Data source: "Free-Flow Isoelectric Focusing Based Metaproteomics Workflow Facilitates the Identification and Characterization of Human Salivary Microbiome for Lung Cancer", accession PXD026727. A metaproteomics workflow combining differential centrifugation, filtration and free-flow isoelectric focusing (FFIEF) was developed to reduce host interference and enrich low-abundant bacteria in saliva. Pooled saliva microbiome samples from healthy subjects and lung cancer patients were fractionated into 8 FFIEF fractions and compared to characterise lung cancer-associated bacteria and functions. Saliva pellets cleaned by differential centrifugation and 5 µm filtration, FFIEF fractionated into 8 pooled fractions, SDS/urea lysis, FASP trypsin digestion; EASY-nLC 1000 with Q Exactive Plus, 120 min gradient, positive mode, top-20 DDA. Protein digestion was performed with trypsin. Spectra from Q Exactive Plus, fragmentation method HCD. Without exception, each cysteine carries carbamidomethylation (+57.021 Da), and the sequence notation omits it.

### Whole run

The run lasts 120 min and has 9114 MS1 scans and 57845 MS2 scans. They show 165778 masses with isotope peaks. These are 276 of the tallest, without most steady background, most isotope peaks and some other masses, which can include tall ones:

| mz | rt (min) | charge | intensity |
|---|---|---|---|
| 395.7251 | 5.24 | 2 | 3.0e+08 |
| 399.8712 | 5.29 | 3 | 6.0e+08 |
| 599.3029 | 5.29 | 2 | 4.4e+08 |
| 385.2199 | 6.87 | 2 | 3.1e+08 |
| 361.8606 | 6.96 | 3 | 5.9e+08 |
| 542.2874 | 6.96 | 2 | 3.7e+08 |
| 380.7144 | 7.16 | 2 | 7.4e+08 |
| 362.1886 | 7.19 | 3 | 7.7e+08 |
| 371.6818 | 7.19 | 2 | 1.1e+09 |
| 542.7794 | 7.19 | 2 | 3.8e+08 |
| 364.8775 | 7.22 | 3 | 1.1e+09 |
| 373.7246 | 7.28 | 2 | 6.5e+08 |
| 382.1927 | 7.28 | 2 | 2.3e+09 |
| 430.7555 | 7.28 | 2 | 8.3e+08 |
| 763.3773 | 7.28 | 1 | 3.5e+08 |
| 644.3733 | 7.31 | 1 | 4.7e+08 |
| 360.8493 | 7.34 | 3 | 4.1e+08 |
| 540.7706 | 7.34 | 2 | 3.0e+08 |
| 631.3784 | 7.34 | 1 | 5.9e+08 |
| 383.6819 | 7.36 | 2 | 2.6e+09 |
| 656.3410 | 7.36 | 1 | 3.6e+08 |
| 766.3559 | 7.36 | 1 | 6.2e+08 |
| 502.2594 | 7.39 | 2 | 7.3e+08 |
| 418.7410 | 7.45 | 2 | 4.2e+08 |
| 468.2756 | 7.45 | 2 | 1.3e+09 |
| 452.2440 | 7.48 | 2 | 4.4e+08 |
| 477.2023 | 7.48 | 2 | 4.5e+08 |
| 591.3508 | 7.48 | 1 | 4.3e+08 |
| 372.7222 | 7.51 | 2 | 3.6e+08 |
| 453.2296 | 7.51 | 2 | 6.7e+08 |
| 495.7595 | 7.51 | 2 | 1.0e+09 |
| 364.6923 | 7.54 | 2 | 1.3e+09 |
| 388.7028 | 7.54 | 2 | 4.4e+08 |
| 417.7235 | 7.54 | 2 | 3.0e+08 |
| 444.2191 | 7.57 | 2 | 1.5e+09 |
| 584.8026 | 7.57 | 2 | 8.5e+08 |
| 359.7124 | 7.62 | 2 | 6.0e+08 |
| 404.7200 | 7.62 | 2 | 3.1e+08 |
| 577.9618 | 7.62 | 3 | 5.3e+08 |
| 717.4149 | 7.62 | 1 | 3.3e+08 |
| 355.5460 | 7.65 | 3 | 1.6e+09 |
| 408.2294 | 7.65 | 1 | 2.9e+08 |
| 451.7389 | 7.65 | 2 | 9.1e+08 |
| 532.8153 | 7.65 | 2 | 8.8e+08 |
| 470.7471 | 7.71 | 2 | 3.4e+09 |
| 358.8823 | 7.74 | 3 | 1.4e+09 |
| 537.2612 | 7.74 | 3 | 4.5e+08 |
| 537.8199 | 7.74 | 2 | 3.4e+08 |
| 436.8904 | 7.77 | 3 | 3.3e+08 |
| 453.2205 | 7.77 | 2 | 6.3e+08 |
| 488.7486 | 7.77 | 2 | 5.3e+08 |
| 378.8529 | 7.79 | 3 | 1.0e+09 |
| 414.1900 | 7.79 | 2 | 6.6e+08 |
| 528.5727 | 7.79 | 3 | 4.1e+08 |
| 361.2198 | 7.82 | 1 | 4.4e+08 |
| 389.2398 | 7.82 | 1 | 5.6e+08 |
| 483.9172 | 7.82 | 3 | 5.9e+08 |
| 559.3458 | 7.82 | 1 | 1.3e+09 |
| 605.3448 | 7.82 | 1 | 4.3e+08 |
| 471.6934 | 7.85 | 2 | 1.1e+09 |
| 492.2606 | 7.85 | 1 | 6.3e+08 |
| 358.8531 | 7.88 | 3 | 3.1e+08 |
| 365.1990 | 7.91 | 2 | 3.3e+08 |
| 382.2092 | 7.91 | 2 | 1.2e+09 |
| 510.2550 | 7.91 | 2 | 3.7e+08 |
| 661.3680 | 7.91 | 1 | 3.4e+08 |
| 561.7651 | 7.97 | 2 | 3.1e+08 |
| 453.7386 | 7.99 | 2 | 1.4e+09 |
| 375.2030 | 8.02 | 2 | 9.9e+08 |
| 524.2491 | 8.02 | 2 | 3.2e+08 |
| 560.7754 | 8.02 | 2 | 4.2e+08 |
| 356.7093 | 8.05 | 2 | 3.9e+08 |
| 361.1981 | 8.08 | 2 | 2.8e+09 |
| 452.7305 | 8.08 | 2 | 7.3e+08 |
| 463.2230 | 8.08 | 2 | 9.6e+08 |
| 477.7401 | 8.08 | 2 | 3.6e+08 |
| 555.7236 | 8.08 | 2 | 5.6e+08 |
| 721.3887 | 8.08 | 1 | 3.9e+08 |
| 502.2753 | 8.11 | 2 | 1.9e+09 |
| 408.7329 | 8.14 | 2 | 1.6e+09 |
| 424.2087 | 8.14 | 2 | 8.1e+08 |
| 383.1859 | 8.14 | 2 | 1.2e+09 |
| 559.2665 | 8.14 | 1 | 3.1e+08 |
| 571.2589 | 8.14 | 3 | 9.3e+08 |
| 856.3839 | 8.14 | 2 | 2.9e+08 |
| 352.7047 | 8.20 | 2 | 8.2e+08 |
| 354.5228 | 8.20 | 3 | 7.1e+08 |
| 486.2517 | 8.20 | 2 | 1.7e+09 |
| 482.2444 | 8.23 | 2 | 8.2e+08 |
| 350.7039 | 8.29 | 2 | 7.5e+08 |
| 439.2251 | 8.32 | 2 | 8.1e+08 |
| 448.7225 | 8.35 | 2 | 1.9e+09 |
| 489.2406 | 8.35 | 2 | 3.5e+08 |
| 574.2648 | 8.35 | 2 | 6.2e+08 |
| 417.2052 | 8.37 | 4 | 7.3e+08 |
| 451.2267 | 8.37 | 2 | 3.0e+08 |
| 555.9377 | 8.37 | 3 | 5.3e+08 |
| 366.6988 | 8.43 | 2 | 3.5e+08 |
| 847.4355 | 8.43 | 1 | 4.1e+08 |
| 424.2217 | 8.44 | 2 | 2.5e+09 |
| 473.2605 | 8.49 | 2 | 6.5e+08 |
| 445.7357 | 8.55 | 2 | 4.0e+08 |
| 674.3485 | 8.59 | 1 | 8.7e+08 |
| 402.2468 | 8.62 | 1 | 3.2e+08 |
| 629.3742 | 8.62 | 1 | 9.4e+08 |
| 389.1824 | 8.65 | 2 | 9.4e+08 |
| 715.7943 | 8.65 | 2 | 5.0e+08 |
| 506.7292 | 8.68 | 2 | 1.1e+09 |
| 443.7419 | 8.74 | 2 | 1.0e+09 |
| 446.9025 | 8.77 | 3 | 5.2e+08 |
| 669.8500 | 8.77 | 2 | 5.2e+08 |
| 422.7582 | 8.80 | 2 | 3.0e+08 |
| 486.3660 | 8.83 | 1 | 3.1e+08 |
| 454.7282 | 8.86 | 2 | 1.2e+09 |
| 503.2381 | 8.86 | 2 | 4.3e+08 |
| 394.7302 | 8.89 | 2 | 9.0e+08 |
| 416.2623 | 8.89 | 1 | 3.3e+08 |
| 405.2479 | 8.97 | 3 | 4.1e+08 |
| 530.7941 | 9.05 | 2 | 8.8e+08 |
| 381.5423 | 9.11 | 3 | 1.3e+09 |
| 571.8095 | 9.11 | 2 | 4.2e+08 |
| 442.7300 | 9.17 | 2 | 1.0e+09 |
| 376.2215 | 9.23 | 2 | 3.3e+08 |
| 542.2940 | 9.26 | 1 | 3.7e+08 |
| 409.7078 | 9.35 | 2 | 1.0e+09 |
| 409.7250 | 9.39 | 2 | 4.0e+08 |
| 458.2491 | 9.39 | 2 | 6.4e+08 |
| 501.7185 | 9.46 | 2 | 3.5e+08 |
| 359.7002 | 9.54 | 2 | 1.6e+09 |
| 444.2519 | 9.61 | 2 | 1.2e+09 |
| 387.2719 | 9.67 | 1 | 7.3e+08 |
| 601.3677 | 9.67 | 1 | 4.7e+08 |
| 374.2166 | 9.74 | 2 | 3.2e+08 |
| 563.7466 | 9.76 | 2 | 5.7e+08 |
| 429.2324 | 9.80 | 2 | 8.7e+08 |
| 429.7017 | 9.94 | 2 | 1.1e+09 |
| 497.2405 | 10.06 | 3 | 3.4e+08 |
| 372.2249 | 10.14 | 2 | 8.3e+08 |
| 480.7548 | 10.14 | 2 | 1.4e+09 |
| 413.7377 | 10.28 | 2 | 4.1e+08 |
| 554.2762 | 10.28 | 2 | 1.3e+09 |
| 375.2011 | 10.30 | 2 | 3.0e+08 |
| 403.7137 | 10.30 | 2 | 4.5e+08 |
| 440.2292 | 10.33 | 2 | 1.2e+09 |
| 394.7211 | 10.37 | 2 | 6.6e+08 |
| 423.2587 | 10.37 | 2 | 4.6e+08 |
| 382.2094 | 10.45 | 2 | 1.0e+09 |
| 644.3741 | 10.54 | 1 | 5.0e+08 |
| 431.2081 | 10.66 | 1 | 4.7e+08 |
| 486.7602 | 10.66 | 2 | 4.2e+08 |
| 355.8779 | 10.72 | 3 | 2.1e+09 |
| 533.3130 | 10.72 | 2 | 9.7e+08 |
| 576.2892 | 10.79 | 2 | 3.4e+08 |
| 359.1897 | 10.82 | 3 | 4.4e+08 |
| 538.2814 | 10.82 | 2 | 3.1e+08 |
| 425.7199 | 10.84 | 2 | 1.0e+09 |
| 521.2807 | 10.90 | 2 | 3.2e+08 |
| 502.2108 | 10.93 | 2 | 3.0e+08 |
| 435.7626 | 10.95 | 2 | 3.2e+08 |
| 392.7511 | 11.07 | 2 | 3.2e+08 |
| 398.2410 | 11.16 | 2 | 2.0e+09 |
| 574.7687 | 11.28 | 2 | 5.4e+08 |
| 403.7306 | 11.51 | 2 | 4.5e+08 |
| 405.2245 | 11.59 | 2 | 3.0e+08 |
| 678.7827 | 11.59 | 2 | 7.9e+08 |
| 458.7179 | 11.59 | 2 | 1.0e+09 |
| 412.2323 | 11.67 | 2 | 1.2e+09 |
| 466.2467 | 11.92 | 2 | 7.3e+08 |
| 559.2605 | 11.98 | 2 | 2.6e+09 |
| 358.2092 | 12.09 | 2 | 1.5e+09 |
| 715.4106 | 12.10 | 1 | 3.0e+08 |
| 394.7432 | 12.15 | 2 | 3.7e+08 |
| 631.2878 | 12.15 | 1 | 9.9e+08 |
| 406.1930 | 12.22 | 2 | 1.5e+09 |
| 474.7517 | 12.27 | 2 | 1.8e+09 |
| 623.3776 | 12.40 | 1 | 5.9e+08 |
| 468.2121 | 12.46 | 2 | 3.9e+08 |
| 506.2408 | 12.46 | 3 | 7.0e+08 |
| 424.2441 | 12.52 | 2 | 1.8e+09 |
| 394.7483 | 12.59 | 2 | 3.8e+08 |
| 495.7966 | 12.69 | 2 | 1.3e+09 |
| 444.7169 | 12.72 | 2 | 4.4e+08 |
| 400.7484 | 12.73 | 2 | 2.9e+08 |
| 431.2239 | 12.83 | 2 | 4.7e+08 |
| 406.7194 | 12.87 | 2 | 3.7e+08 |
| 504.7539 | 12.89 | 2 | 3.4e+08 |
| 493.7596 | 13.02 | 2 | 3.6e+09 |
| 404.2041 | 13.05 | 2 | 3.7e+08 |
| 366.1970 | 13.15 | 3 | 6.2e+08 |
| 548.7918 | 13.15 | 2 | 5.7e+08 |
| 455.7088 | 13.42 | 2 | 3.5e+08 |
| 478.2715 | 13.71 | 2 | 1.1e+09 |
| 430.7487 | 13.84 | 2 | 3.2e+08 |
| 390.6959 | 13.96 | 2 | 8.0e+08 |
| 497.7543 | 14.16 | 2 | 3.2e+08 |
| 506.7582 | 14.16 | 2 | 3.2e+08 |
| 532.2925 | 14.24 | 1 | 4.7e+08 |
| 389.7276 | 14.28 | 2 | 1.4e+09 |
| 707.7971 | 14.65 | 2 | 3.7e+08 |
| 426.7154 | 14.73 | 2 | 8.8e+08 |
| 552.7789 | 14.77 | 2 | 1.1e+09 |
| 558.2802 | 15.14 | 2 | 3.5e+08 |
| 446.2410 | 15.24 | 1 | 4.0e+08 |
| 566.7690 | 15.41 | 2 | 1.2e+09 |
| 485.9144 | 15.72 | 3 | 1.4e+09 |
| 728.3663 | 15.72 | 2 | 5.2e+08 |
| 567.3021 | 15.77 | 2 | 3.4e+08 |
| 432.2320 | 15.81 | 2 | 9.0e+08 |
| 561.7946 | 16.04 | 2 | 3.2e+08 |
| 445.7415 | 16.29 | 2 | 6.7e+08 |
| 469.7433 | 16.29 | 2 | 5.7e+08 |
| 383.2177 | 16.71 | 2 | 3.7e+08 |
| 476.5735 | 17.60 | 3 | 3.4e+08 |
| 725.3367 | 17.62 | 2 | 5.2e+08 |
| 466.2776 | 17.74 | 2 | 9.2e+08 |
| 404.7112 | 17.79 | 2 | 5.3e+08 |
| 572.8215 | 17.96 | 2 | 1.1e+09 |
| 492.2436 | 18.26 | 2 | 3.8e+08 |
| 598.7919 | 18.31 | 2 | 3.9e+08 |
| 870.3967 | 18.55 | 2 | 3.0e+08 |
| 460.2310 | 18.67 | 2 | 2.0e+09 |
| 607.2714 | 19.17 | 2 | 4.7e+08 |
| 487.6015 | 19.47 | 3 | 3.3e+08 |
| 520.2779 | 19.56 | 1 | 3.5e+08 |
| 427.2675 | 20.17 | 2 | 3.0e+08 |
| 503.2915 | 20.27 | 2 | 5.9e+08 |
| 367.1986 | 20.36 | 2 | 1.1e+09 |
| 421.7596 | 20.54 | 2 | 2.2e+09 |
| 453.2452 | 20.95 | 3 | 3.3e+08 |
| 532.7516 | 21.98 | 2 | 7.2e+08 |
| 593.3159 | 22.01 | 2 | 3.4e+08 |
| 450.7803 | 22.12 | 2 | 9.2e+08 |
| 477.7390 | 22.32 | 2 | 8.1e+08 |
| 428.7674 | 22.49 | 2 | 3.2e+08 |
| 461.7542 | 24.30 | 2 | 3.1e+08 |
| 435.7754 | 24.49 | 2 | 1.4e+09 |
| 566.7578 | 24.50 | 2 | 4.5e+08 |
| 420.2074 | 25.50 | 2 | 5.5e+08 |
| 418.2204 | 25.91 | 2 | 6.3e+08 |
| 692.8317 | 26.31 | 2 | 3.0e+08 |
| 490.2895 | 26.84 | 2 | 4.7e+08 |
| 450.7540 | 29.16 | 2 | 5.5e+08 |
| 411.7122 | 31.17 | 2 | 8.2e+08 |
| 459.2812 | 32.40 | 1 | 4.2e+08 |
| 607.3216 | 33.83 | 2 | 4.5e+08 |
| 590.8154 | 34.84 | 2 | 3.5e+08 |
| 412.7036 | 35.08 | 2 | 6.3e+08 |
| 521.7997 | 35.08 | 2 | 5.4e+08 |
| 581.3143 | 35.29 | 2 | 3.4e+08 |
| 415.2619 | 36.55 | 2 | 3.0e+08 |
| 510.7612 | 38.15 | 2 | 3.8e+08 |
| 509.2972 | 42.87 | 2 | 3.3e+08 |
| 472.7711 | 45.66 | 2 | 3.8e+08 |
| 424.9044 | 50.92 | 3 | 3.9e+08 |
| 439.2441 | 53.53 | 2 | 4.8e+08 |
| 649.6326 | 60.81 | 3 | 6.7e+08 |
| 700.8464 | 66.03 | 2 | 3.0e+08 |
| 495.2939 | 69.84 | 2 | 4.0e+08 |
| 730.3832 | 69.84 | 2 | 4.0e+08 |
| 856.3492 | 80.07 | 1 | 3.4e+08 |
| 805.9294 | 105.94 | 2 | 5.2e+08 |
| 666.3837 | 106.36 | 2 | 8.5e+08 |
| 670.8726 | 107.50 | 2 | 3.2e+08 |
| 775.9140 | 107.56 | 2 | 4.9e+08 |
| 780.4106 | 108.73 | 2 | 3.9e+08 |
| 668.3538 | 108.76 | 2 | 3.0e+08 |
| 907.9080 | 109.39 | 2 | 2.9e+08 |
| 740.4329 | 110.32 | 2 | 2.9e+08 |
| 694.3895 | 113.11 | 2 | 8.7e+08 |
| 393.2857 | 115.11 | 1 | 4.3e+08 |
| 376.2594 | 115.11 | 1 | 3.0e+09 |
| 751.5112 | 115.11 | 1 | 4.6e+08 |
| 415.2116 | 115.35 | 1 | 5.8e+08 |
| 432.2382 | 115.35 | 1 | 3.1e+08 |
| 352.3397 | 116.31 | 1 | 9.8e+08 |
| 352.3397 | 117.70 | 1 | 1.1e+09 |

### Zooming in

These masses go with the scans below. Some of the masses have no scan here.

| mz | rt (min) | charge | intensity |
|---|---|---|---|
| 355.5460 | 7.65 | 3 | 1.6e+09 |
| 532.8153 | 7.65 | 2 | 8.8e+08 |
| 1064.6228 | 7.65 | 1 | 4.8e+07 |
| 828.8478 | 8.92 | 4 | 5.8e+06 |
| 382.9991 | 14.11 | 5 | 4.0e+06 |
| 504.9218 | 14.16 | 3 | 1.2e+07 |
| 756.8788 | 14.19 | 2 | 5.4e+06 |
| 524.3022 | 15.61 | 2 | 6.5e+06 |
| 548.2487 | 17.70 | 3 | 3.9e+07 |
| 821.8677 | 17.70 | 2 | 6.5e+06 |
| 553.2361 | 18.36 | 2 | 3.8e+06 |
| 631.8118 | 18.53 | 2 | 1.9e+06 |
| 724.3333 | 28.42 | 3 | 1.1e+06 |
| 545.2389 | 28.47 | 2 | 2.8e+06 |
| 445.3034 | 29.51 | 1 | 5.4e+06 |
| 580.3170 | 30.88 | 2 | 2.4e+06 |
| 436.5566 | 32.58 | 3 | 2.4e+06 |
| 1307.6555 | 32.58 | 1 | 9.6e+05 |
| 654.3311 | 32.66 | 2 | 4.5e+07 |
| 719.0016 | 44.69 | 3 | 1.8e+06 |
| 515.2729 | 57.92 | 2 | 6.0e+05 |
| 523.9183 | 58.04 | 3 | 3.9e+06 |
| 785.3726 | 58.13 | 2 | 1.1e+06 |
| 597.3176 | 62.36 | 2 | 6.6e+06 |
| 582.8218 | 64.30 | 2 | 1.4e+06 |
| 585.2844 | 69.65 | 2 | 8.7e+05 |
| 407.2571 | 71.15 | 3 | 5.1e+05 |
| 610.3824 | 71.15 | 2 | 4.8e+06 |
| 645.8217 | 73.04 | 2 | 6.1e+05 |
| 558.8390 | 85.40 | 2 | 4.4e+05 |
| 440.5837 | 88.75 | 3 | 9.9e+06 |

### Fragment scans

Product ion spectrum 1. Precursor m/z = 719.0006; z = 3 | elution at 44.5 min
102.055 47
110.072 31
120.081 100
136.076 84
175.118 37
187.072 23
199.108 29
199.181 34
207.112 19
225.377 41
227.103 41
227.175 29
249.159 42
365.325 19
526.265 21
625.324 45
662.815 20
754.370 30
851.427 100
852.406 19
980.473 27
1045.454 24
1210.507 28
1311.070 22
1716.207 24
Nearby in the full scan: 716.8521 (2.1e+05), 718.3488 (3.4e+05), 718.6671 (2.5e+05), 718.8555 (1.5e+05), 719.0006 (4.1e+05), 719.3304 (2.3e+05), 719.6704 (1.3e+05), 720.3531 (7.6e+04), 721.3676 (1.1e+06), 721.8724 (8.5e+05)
Putative peptide: IYEAHVGMSGEEPEVSTYR isolated at M+1
Conf.: 0.90
Identified fragments: y1 at 175.118; y4 at 526.265; y5 at 625.324; y6 at 754.370; y7 at 851.427; y8 at 980.473; b10 at 1045.454; a2 at 249.159; int. GE at 187.072; int. EP-28 at 199.108; int. EP at 227.103; E immonium at 102.055; H immonium at 110.072; Y immonium at 136.076

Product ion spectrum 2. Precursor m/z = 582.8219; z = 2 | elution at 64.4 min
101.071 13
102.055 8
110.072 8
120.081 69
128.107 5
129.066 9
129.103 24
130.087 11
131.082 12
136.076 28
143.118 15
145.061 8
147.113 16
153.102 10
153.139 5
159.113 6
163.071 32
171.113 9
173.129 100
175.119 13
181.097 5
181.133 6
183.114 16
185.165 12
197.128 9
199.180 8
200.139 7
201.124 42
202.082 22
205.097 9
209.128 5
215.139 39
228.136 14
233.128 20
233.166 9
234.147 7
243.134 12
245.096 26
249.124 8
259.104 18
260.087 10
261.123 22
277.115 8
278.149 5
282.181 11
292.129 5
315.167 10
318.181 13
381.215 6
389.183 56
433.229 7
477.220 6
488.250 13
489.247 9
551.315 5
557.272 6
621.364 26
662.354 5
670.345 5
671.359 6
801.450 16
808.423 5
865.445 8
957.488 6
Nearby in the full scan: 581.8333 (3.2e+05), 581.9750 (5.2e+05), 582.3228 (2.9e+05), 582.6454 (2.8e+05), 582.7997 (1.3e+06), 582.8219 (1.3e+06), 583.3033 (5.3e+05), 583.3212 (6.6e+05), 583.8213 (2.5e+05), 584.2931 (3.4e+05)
Putative peptide: LSVPM[Oxidation]PYTLK
Conf.: 0.90
Identified fragments: y1 at 147.113; y5 at 621.364; y7 at 865.445; y7^2+ at 433.229; b2 at 201.124; y1-18 at 129.103; y1-17 at 130.087; y7-64 at 801.450; b2-18 at 183.114; b3-18 at 282.181; a2 at 173.129; Y immonium at 136.076

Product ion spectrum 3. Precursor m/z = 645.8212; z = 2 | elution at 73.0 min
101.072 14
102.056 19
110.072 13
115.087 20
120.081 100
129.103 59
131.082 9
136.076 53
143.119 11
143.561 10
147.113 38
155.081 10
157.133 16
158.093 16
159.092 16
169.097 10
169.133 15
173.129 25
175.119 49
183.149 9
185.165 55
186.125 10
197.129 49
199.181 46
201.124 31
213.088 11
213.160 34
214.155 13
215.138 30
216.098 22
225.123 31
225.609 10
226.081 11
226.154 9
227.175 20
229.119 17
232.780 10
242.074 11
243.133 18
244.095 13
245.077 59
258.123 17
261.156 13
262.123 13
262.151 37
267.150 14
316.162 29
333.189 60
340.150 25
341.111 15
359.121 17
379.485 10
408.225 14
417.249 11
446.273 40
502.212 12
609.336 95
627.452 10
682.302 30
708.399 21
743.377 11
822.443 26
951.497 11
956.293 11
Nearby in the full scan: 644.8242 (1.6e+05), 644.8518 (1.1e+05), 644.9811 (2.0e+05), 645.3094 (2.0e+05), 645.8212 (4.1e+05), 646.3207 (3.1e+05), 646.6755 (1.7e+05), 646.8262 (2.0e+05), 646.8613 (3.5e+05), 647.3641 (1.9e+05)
Putative peptide: [Gln->pyro-Glu]-QLDENVYLASR
Conf.: 0.99
Identified fragments: y1 at 175.119; y2 at 262.151; y3 at 333.189; y4 at 446.273; y5 at 609.336; y6 at 708.399; y7 at 822.443; y8 at 951.497; b2 at 225.123; b3 at 340.150; b6 at 682.302; y1-17 at 158.093; y3-17 at 316.162; a2 at 197.129; int. DEN-18 at 341.111; int. DEN at 359.121; Q immonium at 101.072; E immonium at 102.056; Y immonium at 136.076

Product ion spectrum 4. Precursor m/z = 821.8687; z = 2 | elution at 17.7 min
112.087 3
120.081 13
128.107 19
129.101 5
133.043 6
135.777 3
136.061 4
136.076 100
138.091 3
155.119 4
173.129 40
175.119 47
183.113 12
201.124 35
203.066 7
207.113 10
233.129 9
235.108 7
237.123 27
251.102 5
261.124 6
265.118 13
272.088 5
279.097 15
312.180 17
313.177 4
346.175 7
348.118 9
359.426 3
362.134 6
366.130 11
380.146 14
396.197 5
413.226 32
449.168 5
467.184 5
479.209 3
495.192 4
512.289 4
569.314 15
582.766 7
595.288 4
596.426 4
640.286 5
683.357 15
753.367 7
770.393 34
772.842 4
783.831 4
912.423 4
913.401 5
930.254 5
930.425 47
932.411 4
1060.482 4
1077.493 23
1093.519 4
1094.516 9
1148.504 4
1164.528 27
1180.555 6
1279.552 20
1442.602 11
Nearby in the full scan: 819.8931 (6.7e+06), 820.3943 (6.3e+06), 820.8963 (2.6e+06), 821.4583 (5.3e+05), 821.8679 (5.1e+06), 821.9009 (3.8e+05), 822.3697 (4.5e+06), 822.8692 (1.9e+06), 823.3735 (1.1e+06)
Putative peptide: VTYDSFCSNGVTHR
Conf.: 0.99
Identified fragments: y1 at 175.119; y2 at 312.180; y3 at 413.226; y4 at 512.289; y5 at 569.314; y6 at 683.357; y7 at 770.393; y8 at 930.425; y9 at 1077.493; y10 at 1164.528; y10^2+ at 582.766; y11 at 1279.552; y11^2+ at 640.286; y12 at 1442.602; b2 at 201.124; b4 at 479.209; y3-17 at 396.197; y7-17 at 753.367; y8-18 at 912.423; y8-17 at 913.401; y9-17 at 1060.482; b2-18 at 183.113; b3-18 at 346.175; a2 at 173.129; int. DS at 203.066; int. SF-28 at 207.113; int. SF at 235.108; int. TY-28 at 237.123; int. YD-28 at 251.102; int. TY at 265.118; int. YD at 279.097; int. YDS-18 at 348.118; int. TYD-18 at 362.134; int. YDS at 366.130; int. TYD at 380.146; int. TYDS at 467.184; R-17 immonium at 112.087; F immonium at 120.081; C(cam) immonium at 133.043; Y immonium at 136.076; y2 13C at 313.177

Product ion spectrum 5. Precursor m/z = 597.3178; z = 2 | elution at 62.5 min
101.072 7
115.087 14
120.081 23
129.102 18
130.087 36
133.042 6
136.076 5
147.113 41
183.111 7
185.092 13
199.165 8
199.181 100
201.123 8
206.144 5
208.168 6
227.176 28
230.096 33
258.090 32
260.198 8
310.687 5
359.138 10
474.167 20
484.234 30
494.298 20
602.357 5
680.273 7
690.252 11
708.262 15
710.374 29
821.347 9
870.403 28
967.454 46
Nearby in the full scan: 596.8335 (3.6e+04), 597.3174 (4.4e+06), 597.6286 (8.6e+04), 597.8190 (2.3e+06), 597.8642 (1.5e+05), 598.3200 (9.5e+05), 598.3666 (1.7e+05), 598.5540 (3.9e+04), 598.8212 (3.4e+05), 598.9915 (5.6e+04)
Putative peptide: ILPCTDSFIK
Conf.: 0.99
Identified fragments: y1 at 147.113; y2 at 260.198; y4 at 494.298; y6 at 710.374; y7 at 870.403; y8 at 967.454; y8^2+ at 484.234; b2 at 227.176; y1-18 at 129.102; y1-17 at 130.087; a2 at 199.181; int. PC-28 at 230.096; int. PC at 258.090; int. PCT at 359.138; int. PCTD at 474.167; int. PCTDSF at 708.262; F immonium at 120.081; C(cam) immonium at 133.042

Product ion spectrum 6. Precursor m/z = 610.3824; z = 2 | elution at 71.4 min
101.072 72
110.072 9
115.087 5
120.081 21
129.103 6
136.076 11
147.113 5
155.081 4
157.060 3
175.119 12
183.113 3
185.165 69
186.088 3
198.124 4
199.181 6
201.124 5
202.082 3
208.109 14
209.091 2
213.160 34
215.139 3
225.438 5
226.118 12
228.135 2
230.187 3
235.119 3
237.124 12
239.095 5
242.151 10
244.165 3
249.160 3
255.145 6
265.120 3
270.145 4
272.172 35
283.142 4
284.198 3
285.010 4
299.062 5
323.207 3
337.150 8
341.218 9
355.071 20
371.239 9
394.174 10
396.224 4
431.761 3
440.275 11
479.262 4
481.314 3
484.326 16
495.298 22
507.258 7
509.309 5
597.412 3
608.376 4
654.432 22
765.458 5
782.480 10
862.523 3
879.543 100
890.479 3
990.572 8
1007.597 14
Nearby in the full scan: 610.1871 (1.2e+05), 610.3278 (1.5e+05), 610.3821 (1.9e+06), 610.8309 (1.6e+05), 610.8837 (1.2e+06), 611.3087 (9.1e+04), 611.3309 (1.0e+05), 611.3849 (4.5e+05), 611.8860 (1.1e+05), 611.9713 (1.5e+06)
Putative peptide: VIQPQGLLVPR
Conf.: 0.99
Identified fragments: y1 at 175.119; y2 at 272.172; y3 at 371.239; y4 at 484.326; y5 at 597.412; y6 at 654.432; y7 at 782.480; y8 at 879.543; y8^2+ at 440.275; y9 at 1007.597; b2 at 213.160; b3 at 341.218; y2-17 at 255.145; y7-17 at 765.458; y8-17 at 862.523; y8-17^2+ at 431.761; y9-17 at 990.572; b3-18 at 323.207; a2 at 185.165; int. QG at 186.088; int. QP-28 at 198.124; int. QP at 226.118; int. IQ at 242.151; int. PQG at 283.142; int. GLL at 284.198; int. PQGL at 396.224; int. PQGLL at 509.309; int. PQGLLV at 608.376; Q immonium at 101.072

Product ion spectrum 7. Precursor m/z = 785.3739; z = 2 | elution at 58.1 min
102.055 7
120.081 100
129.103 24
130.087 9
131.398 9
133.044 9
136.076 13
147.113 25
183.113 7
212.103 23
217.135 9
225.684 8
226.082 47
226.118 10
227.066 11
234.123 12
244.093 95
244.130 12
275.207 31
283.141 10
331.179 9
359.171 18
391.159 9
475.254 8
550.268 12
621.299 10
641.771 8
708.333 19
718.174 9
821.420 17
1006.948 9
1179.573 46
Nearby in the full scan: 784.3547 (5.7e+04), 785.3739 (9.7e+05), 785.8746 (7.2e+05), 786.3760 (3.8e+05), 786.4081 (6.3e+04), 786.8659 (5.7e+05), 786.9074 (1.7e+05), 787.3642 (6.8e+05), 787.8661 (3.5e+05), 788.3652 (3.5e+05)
Putative peptide: ENFPNFLSACDKK
Conf.: 0.99
Identified fragments: y1 at 147.113; y2 at 275.207; y4 at 550.268; y5 at 621.299; y6 at 708.333; y7 at 821.420; y10 at 1179.573; b2 at 244.093; b3 at 391.159; y1-18 at 129.103; y1-17 at 130.087; b2-18 at 226.082; b2-17 at 227.066; a1 at 102.055; int. PN at 212.103; int. DK at 244.130; int. NFP at 359.171; F immonium at 120.081; C(cam) immonium at 133.044

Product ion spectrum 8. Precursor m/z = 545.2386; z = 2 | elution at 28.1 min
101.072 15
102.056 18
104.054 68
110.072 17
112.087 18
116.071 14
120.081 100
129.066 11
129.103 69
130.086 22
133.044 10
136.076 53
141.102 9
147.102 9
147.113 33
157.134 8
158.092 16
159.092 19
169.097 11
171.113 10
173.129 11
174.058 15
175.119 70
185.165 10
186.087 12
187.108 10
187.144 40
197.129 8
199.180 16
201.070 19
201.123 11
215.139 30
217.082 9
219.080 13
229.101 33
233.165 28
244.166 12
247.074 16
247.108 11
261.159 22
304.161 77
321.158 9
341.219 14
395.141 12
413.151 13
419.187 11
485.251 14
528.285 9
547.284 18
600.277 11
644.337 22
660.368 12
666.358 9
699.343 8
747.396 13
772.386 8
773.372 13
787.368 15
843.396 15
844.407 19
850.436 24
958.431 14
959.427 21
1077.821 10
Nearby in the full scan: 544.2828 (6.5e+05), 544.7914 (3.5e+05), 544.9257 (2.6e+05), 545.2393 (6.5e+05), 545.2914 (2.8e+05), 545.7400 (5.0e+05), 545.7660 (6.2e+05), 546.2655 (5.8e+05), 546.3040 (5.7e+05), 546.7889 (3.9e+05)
Putative peptide: MDGSVDFYR
Conf.: 0.99
Identified fragments: y1 at 175.119; y3 at 485.251; y4 at 600.277; y5 at 699.343; y7 at 843.396; y8 at 958.431; b2 at 247.074; y1-17 at 158.092; y2-17 at 321.158; a2 at 219.080; M immonium at 104.054; R-17 immonium at 112.087; F immonium at 120.081; Y immonium at 136.076

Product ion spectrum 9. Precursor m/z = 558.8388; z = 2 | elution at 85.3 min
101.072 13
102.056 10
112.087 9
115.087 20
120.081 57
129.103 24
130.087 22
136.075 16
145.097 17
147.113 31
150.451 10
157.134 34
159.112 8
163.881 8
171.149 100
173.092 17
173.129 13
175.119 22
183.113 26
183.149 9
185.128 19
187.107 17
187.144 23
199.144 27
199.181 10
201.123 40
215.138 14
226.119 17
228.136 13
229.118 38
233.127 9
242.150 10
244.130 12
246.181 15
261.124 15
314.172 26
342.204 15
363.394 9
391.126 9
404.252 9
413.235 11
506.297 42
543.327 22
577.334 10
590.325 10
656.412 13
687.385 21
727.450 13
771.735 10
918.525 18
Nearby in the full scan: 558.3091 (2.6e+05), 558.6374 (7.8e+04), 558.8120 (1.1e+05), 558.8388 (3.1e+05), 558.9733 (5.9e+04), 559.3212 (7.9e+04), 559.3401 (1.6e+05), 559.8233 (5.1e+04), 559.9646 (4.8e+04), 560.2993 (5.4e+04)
Putative peptide: VVDLIAPYVK
Conf.: 0.99
Identified fragments: y1 at 147.113; y2 at 246.181; y4 at 506.297; y5 at 577.334; y8 at 918.525; b2 at 199.144; b3 at 314.172; y1-18 at 129.103; y1-17 at 130.087; a2 at 171.149; int. DLI at 342.204; int. DLIA at 413.235; Y immonium at 136.075

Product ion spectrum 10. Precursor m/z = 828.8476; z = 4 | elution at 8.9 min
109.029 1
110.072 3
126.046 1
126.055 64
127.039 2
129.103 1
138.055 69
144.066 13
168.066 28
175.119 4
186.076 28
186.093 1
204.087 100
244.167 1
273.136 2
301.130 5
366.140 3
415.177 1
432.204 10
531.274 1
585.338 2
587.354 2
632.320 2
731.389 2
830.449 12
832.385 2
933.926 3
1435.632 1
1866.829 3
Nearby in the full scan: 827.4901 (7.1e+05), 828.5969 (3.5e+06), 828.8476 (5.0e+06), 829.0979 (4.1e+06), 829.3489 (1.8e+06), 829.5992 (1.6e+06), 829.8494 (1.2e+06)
Putative peptide: HYTNSSQDVTVPCR carrying about 1648 Da of N-glycan of unsettled composition, taking the precursor as the M+1 isotope peak
Conf.: 0.90
Identified fragments: y1 at 175.119; y3 at 432.204; y4 at 531.274; y5 at 632.320; y6 at 731.389; b2 at 301.130; y3-17 at 415.177; a2 at 273.136; oxonium HexNAc fragment at 138.055; oxonium HexNAc fragment at 144.066; oxonium HexNAc-2H2O at 168.066; oxonium HexNAc-H2O at 186.076; oxonium HexNAc at 204.087; oxonium HexHexNAc at 366.140; Y0^2+ at 832.385; Y1^2+ at 933.926; Y1 at 1866.829; H immonium at 110.072

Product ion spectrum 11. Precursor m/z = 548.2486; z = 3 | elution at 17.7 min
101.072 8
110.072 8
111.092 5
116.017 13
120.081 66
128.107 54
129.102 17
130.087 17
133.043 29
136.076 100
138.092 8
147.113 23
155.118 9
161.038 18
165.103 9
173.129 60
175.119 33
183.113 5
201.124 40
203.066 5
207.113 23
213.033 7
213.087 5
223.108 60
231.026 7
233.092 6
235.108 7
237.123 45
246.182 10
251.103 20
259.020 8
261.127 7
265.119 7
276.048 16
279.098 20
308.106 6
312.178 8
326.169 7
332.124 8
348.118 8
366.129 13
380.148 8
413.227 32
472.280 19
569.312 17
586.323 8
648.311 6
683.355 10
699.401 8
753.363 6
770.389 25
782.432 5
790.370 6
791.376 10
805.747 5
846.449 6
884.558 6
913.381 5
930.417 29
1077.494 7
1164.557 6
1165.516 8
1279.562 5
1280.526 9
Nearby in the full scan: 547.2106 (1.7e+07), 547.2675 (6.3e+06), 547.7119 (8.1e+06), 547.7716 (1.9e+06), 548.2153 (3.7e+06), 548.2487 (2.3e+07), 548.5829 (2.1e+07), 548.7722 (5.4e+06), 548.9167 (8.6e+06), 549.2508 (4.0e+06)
Same neutral mass as scan 4, at another charge and at about the same time. Recurring here: scan 4's y2, y3, y5, y6, y7, y8, y9 and y11.
Putative peptide: VTYDSFCSNGVTHR
Conf.: 0.99
Identified fragments: y1 at 175.119; y2 at 312.178; y3 at 413.227; y3^2+ at 207.113; y5 at 569.312; y6 at 683.355; y7 at 770.389; y8 at 930.417; y9 at 1077.494; y11 at 1279.562; b2 at 201.124; y7-17 at 753.363; y8-17 at 913.381; b2-18 at 183.113; a2 at 173.129; int. DS at 203.066; int. SF at 235.108; int. TY-28 at 237.123; int. YD-28 at 251.103; int. TY at 265.119; int. YD at 279.098; int. FC at 308.106; int. YDS-18 at 348.118; int. YDS at 366.129; int. TYD at 380.148; H immonium at 110.072; F immonium at 120.081; C(cam) immonium at 133.043; Y immonium at 136.076

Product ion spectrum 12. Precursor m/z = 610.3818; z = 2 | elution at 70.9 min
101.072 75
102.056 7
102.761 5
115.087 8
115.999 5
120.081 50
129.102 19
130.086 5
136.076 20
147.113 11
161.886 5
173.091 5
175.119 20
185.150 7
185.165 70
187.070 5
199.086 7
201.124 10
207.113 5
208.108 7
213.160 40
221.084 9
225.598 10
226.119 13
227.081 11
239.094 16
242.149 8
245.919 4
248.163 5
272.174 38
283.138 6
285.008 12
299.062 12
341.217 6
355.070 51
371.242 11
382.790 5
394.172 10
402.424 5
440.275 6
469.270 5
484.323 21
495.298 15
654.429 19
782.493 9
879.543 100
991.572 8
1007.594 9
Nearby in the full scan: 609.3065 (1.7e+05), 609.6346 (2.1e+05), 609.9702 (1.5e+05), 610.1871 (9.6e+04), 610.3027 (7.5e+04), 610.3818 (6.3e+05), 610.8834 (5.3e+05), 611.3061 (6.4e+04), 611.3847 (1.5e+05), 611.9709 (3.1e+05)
Same precursor as scan 6. Recurring here: that scan's y2, y3, y4, y6, y7, y8, y8^2+ and y9.
Putative peptide: VIQPQGLLVPR
Conf.: 0.99
Identified fragments: y1 at 175.119; y2 at 272.174; y3 at 371.242; y4 at 484.323; y6 at 654.429; y7 at 782.493; y8 at 879.543; y8^2+ at 440.275; y9 at 1007.594; b2 at 213.160; b3 at 341.217; a2 at 185.165; int. QP at 226.119; int. IQ at 242.149; int. PQG at 283.138; Q immonium at 101.072

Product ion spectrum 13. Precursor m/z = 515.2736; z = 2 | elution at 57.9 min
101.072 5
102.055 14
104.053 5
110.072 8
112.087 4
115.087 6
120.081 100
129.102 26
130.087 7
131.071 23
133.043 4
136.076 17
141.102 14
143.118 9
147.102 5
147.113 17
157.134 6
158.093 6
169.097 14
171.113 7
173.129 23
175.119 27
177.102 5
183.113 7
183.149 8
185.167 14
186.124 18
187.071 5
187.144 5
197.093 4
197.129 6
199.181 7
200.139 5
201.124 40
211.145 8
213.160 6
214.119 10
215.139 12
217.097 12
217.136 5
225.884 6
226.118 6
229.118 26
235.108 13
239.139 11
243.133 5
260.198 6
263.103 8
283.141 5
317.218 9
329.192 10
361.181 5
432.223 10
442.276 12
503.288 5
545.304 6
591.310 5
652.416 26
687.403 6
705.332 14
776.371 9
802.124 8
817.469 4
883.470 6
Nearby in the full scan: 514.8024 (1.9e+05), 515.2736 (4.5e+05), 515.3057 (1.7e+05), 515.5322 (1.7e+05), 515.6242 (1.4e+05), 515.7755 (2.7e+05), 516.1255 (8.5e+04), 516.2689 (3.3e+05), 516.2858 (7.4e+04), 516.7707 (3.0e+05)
Putative peptide: no confident match

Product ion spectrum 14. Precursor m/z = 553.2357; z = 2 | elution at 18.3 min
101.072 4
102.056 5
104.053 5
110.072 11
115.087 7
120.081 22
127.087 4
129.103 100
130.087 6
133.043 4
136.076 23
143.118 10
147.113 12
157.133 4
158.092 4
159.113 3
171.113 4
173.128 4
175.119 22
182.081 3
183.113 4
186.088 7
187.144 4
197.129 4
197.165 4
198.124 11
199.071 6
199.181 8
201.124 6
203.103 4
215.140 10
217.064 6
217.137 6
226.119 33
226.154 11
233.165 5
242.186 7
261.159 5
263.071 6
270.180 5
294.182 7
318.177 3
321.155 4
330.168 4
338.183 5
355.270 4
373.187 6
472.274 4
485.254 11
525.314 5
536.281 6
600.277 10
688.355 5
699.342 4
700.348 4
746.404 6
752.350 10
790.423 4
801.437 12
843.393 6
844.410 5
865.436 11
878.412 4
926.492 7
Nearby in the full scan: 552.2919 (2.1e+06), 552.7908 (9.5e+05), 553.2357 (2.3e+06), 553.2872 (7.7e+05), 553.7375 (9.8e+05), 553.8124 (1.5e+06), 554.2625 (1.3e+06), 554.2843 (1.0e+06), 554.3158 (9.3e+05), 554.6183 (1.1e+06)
Against scan 8, this peptide measures about 15.99 Da heavier. Shared peaks include that scan's y1, y3, y4, y5 and y7. Shifted by that mass: that scan's b2 to 263.071.
Putative peptide: M[Oxidation]DGSVDFYR
Conf.: 0.99
Identified fragments: y1 at 175.119; y2 at 338.183; y3 at 485.254; y4 at 600.277; y5 at 699.342; y7 at 843.393; b2 at 263.071; y1-17 at 158.092; y2-17 at 321.155; b2-64 at 199.071; M immonium at 104.053; F immonium at 120.081; Y immonium at 136.076; y7 13C at 844.410

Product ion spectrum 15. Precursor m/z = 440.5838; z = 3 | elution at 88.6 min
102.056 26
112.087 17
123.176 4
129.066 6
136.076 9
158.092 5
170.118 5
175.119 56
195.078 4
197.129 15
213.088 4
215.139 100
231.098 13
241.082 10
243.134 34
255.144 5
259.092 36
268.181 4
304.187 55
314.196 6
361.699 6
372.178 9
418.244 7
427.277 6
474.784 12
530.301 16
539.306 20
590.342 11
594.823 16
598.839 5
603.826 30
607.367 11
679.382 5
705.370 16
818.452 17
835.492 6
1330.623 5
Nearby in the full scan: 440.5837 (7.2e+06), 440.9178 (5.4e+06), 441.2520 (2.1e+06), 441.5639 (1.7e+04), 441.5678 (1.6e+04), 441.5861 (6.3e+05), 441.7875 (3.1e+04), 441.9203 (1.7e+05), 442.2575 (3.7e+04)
Putative peptide: IEEILDYLRR
Conf.: 0.99
Identified fragments: y1 at 175.119; y4 at 607.367; y4^2+ at 304.187; y5^2+ at 361.699; y6 at 835.492; y6^2+ at 418.244; y7^2+ at 474.784; y8^2+ at 539.306; y9^2+ at 603.826; b2 at 243.134; b3 at 372.178; y1-17 at 158.092; y2-17 at 314.196; y3-17 at 427.277; y4-17 at 590.342; y5-17 at 705.370; y6-17 at 818.452; y8-18^2+ at 530.301; y9-18^2+ at 594.823; a2 at 215.139; int. EE-28 at 231.098; int. EE-18 at 241.082; int. EE at 259.092; E immonium at 102.056; R-17 immonium at 112.087; Y immonium at 136.076

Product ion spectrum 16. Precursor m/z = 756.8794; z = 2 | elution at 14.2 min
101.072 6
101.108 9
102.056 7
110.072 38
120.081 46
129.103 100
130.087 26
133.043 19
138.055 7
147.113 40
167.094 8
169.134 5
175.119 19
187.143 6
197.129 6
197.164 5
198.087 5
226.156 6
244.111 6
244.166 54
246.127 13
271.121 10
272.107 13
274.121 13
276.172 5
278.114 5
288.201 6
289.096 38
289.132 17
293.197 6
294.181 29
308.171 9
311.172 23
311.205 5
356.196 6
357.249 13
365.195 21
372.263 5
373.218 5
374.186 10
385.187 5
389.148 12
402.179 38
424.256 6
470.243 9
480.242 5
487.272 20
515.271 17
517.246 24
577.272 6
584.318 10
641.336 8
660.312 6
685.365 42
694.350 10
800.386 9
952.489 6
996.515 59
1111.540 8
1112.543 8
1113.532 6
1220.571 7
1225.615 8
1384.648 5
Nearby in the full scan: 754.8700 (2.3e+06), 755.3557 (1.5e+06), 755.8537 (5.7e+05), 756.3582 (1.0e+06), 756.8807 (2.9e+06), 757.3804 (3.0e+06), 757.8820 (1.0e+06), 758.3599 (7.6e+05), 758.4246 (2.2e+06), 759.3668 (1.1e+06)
Putative peptide: KCLDPVDTPNPTR
Conf.: 0.99
Identified fragments: y1 at 175.119; y2 at 276.172; y3 at 373.218; y4 at 487.272; y5 at 584.318; y6 at 685.365; y7 at 800.386; y9 at 996.515; y10 at 1111.540; y12 at 1384.648; b2 at 289.132; b4 at 517.246; y3-17 at 356.196; y4-17 at 470.243; b2-18 at 271.121; b2-17 at 272.107; b3-17 at 385.187; b11-17 at 1220.571; a1 at 101.108; int. CLD at 389.148; C(cam) immonium at 133.043; y10 13C at 1112.543; y10 13C2 at 1113.532

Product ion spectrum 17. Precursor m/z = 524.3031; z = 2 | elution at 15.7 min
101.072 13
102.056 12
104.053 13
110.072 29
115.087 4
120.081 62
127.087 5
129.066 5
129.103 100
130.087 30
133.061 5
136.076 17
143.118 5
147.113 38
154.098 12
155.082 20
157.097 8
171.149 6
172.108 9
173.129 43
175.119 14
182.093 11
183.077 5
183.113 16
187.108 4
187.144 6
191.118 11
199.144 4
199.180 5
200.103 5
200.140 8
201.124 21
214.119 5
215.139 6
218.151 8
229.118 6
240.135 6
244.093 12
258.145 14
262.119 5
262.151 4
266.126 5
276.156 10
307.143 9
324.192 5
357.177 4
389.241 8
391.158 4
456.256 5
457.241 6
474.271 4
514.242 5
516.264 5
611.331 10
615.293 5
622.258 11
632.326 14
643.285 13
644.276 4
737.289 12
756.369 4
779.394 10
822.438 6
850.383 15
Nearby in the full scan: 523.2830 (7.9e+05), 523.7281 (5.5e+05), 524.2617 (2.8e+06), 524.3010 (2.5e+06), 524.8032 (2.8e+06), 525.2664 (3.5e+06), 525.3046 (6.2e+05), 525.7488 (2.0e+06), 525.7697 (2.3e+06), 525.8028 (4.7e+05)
Putative peptide: [Gln->pyro-Glu]-QVLLHQQAK
Conf.: 0.99
Identified fragments: y1 at 147.113; y2 at 218.151; y4 at 474.271; y5 at 611.331; b3 at 324.192; y1-18 at 129.103; y1-17 at 130.087; y2-18 at 200.140; y2-17 at 201.124; y4-18 at 456.256; y4-17 at 457.241; a2 at 183.113; Q immonium at 101.072; H immonium at 110.072

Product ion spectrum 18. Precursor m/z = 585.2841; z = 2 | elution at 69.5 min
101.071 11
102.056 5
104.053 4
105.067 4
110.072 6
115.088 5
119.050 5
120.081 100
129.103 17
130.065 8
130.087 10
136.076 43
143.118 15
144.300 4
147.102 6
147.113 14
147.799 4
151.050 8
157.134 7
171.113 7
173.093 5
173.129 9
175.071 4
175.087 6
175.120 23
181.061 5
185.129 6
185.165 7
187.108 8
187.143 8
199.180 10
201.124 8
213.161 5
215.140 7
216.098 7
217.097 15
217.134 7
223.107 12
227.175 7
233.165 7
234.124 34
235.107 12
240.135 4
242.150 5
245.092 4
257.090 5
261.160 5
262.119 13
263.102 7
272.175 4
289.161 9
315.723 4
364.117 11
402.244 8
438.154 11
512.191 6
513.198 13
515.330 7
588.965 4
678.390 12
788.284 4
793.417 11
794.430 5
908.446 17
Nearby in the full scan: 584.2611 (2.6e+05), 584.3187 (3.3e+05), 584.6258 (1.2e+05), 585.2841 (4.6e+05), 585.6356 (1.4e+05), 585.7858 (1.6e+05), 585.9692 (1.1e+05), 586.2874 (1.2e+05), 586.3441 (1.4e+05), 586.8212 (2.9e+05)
Putative peptide: NFDDYILGGR
Conf.: 0.99
Identified fragments: y1 at 175.120; y3 at 289.161; y4 at 402.244; y5 at 515.330; y6 at 678.390; y7 at 793.417; y8 at 908.446; b2 at 262.119; b2-17 at 245.092; a2 at 234.124; int. LG-28 at 143.118; int. LG at 171.113; int. IL-28 at 199.180; int. IL at 227.175; int. FD-28 at 235.107; int. FD at 263.102; F immonium at 120.081; Y immonium at 136.076; y7 13C at 794.430

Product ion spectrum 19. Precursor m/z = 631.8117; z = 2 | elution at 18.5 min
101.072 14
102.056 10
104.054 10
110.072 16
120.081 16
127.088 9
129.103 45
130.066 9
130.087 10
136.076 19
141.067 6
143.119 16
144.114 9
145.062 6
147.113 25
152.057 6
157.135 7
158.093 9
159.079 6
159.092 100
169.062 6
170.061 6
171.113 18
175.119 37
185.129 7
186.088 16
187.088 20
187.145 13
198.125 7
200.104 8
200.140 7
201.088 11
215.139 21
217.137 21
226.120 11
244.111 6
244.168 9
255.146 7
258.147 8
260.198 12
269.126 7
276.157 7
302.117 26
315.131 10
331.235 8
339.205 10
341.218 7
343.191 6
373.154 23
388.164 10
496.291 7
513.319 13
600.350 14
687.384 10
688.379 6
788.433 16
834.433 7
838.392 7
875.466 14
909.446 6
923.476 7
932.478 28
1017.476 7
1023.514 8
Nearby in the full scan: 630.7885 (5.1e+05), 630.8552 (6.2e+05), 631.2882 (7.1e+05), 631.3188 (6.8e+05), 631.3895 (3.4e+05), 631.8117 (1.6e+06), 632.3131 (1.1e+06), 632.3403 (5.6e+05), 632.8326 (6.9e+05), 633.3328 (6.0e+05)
Putative peptide: SGWGSTSSPQLR
Conf.: 0.99
Identified fragments: y1 at 175.119; y4 at 513.319; y5 at 600.350; y6 at 687.384; y7 at 788.433; y8 at 875.466; y9 at 932.478; b2 at 145.062; b4 at 388.164; y1-17 at 158.093; y4-17 at 496.291; int. PQL at 339.205; Q immonium at 101.072; W immonium at 159.092; y6 13C at 688.379

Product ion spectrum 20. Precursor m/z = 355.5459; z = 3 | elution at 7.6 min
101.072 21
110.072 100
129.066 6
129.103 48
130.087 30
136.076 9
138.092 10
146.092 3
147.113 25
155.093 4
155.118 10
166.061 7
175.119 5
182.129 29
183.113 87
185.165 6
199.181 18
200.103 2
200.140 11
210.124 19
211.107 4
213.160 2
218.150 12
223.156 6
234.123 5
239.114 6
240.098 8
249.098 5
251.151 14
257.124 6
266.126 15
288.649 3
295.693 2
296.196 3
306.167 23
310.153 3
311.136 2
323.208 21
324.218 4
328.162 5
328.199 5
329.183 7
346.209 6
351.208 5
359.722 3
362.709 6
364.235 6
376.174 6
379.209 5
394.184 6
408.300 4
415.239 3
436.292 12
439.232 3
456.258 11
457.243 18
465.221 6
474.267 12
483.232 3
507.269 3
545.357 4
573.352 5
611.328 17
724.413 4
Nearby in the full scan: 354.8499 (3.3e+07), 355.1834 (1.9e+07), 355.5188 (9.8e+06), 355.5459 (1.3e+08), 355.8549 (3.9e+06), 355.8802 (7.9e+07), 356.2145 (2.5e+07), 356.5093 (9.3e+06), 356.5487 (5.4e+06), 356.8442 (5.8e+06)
Compared with scan 17, this peptide measures about 17.02 Da heavier. Shared peaks include that scan's y1, y2, y4 and y5.
Putative peptide: QVLLHQQAK
Conf.: 0.99
Identified fragments: y1 at 147.113; y2 at 218.150; y3 at 346.209; y4 at 474.267; y5 at 611.328; y5^2+ at 306.167; y6 at 724.413; y6^2+ at 362.709; y1-18 at 129.103; y1-17 at 130.087; y3-18 at 328.199; y3-17 at 329.183; y4-18 at 456.258; y4-17 at 457.243; b2-18 at 210.124; b2-17 at 211.107; b3-18 at 323.208; b4-18 at 436.292; b5-18 at 573.352; b6-18^2+ at 351.208; b7-18^2+ at 415.239; a1 at 101.072; a2 at 200.140; int. VL-28 at 185.165; int. QA at 200.103; int. VL at 213.160; int. LH-28 at 223.156; int. LH at 251.151; int. QQ at 257.124; int. HQ at 266.126; int. QQA at 328.162; int. LLH at 364.235; int. LHQ at 379.209; int. HQQ at 394.184; int. HQQA at 465.221; int. LHQQ at 507.269; H immonium at 110.072

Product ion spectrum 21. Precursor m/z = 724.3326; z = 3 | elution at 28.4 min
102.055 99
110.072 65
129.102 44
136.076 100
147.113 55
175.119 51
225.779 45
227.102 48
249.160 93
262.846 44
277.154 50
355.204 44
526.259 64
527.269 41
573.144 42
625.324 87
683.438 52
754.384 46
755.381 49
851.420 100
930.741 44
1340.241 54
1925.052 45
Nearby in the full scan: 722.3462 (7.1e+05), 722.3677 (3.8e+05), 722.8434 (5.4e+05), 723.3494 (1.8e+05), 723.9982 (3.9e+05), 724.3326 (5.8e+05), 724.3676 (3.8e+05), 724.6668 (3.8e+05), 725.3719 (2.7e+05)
Putative peptide: IYEAHVGM[Oxidation]SGEEPEVSTYR isolated at M+1
Conf.: 0.90
Identified fragments: y1 at 175.119; y4 at 526.259; y5 at 625.324; y6 at 754.384; y7 at 851.420; b2 at 277.154; a2 at 249.160; int. EP at 227.102; E immonium at 102.055; H immonium at 110.072; Y immonium at 136.076; y4 13C at 527.269; y6 13C at 755.381

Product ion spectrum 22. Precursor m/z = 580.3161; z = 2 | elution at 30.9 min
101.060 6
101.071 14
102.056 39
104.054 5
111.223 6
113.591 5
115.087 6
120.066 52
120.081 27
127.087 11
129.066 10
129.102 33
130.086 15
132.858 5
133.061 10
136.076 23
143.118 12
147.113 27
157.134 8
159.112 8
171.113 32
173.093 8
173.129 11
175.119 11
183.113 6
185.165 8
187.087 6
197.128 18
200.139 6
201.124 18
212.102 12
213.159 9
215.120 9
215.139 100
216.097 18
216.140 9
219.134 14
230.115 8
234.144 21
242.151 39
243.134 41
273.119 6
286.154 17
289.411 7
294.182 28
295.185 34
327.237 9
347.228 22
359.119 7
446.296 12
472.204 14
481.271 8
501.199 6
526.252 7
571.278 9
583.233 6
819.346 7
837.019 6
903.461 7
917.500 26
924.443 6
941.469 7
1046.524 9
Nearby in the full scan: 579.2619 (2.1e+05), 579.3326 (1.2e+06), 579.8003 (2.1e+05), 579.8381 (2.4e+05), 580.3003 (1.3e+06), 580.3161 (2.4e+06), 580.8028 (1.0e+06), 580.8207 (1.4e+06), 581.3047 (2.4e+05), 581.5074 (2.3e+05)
Putative peptide: IEGGDELVLSK
Conf.: 0.99
Identified fragments: y1 at 147.113; y2 at 234.144; y3 at 347.228; y4 at 446.296; y9 at 917.500; y10 at 1046.524; b2 at 243.134; b5 at 472.204; y1-18 at 129.102; y1-17 at 130.086; b6-18 at 583.233; a2 at 215.139; int. EGGD at 359.119; E immonium at 102.056; a2 13C at 216.140

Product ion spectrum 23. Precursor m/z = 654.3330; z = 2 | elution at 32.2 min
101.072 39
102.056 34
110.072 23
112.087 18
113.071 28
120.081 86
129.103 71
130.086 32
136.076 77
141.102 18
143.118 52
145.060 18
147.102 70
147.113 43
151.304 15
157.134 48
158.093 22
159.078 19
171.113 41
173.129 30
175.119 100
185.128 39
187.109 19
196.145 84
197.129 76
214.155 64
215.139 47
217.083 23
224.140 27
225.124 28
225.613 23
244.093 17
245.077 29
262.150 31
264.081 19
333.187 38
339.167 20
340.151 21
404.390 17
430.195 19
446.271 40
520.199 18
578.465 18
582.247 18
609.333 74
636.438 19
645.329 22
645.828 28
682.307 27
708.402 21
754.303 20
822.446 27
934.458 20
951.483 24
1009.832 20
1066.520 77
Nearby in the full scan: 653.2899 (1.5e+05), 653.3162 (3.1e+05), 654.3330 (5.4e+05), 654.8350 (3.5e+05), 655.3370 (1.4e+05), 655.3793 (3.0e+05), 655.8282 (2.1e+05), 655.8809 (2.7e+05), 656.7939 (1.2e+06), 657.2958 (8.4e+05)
Against scan 3, this peptide measures about 17.02 Da heavier. The peaks in common include scan 3's y1, y2, y3, y4, y5, y6, y7 and y8.
Putative peptide: QLDENVYLASR
Conf.: 0.99
Identified fragments: y1 at 175.119; y2 at 262.150; y3 at 333.187; y4 at 446.271; y5 at 609.333; y6 at 708.402; y7 at 822.446; y8 at 951.483; y9 at 1066.520; y1-17 at 158.093; y8-17 at 934.458; b2-18 at 224.140; b2-17 at 225.124; b3-18 at 339.167; b3-17 at 340.151; b5-18 at 582.247; b6-17 at 682.307; a1 at 101.072; a2 at 214.155; prec-18^2+ at 645.329; int. LA-28 at 157.134; int. AS at 159.078; int. LA at 185.128; int. DE-28 at 217.083; int. EN at 244.093; int. DE at 245.077; E immonium at 102.056; R-17 immonium at 112.087; Y immonium at 136.076; prec-18^2+ 13C at 645.828

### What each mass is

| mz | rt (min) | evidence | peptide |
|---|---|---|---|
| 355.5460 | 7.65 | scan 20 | QVLLHQQAK |
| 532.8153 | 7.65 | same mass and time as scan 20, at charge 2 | QVLLHQQAK |
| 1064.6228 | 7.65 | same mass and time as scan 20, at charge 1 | QVLLHQQAK |
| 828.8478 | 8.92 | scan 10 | HYTNSSQDVTVPCR, glycosylated (about 1648 Da of glycan, composition uncertain), taking the precursor as the M+1 isotope peak |
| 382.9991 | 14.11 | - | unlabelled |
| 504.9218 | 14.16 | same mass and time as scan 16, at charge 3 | KCLDPVDTPNPTR |
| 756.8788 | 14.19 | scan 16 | KCLDPVDTPNPTR |
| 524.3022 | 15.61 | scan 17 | [Gln->pyro-Glu]-QVLLHQQAK |
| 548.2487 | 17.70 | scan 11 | VTYDSFCSNGVTHR |
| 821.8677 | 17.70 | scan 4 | VTYDSFCSNGVTHR |
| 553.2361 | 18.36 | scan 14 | M[Oxidation]DGSVDFYR |
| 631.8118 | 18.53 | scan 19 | SGWGSTSSPQLR |
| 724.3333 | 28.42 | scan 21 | IYEAHVGM[Oxidation]SGEEPEVSTYR isolated at M+1 |
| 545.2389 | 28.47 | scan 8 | MDGSVDFYR |
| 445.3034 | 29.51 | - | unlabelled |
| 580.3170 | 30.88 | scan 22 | IEGGDELVLSK |
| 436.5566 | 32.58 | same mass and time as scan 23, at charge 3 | QLDENVYLASR |
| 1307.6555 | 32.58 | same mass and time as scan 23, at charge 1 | QLDENVYLASR |
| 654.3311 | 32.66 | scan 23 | QLDENVYLASR |
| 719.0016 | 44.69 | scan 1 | IYEAHVGMSGEEPEVSTYR isolated at M+1 |
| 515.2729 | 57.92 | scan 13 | unlabelled |
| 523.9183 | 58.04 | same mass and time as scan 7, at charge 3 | ENFPNFLSACDKK |
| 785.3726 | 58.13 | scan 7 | ENFPNFLSACDKK |
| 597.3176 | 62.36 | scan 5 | ILPCTDSFIK |
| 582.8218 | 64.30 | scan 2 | LSVPM[Oxidation]PYTLK |
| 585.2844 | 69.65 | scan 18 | NFDDYILGGR |
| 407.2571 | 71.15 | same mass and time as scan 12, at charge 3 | VIQPQGLLVPR |
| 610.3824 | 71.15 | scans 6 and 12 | VIQPQGLLVPR |
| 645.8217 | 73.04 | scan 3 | [Gln->pyro-Glu]-QLDENVYLASR |
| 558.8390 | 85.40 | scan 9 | VVDLIAPYVK |
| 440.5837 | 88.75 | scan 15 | IEEILDYLRR |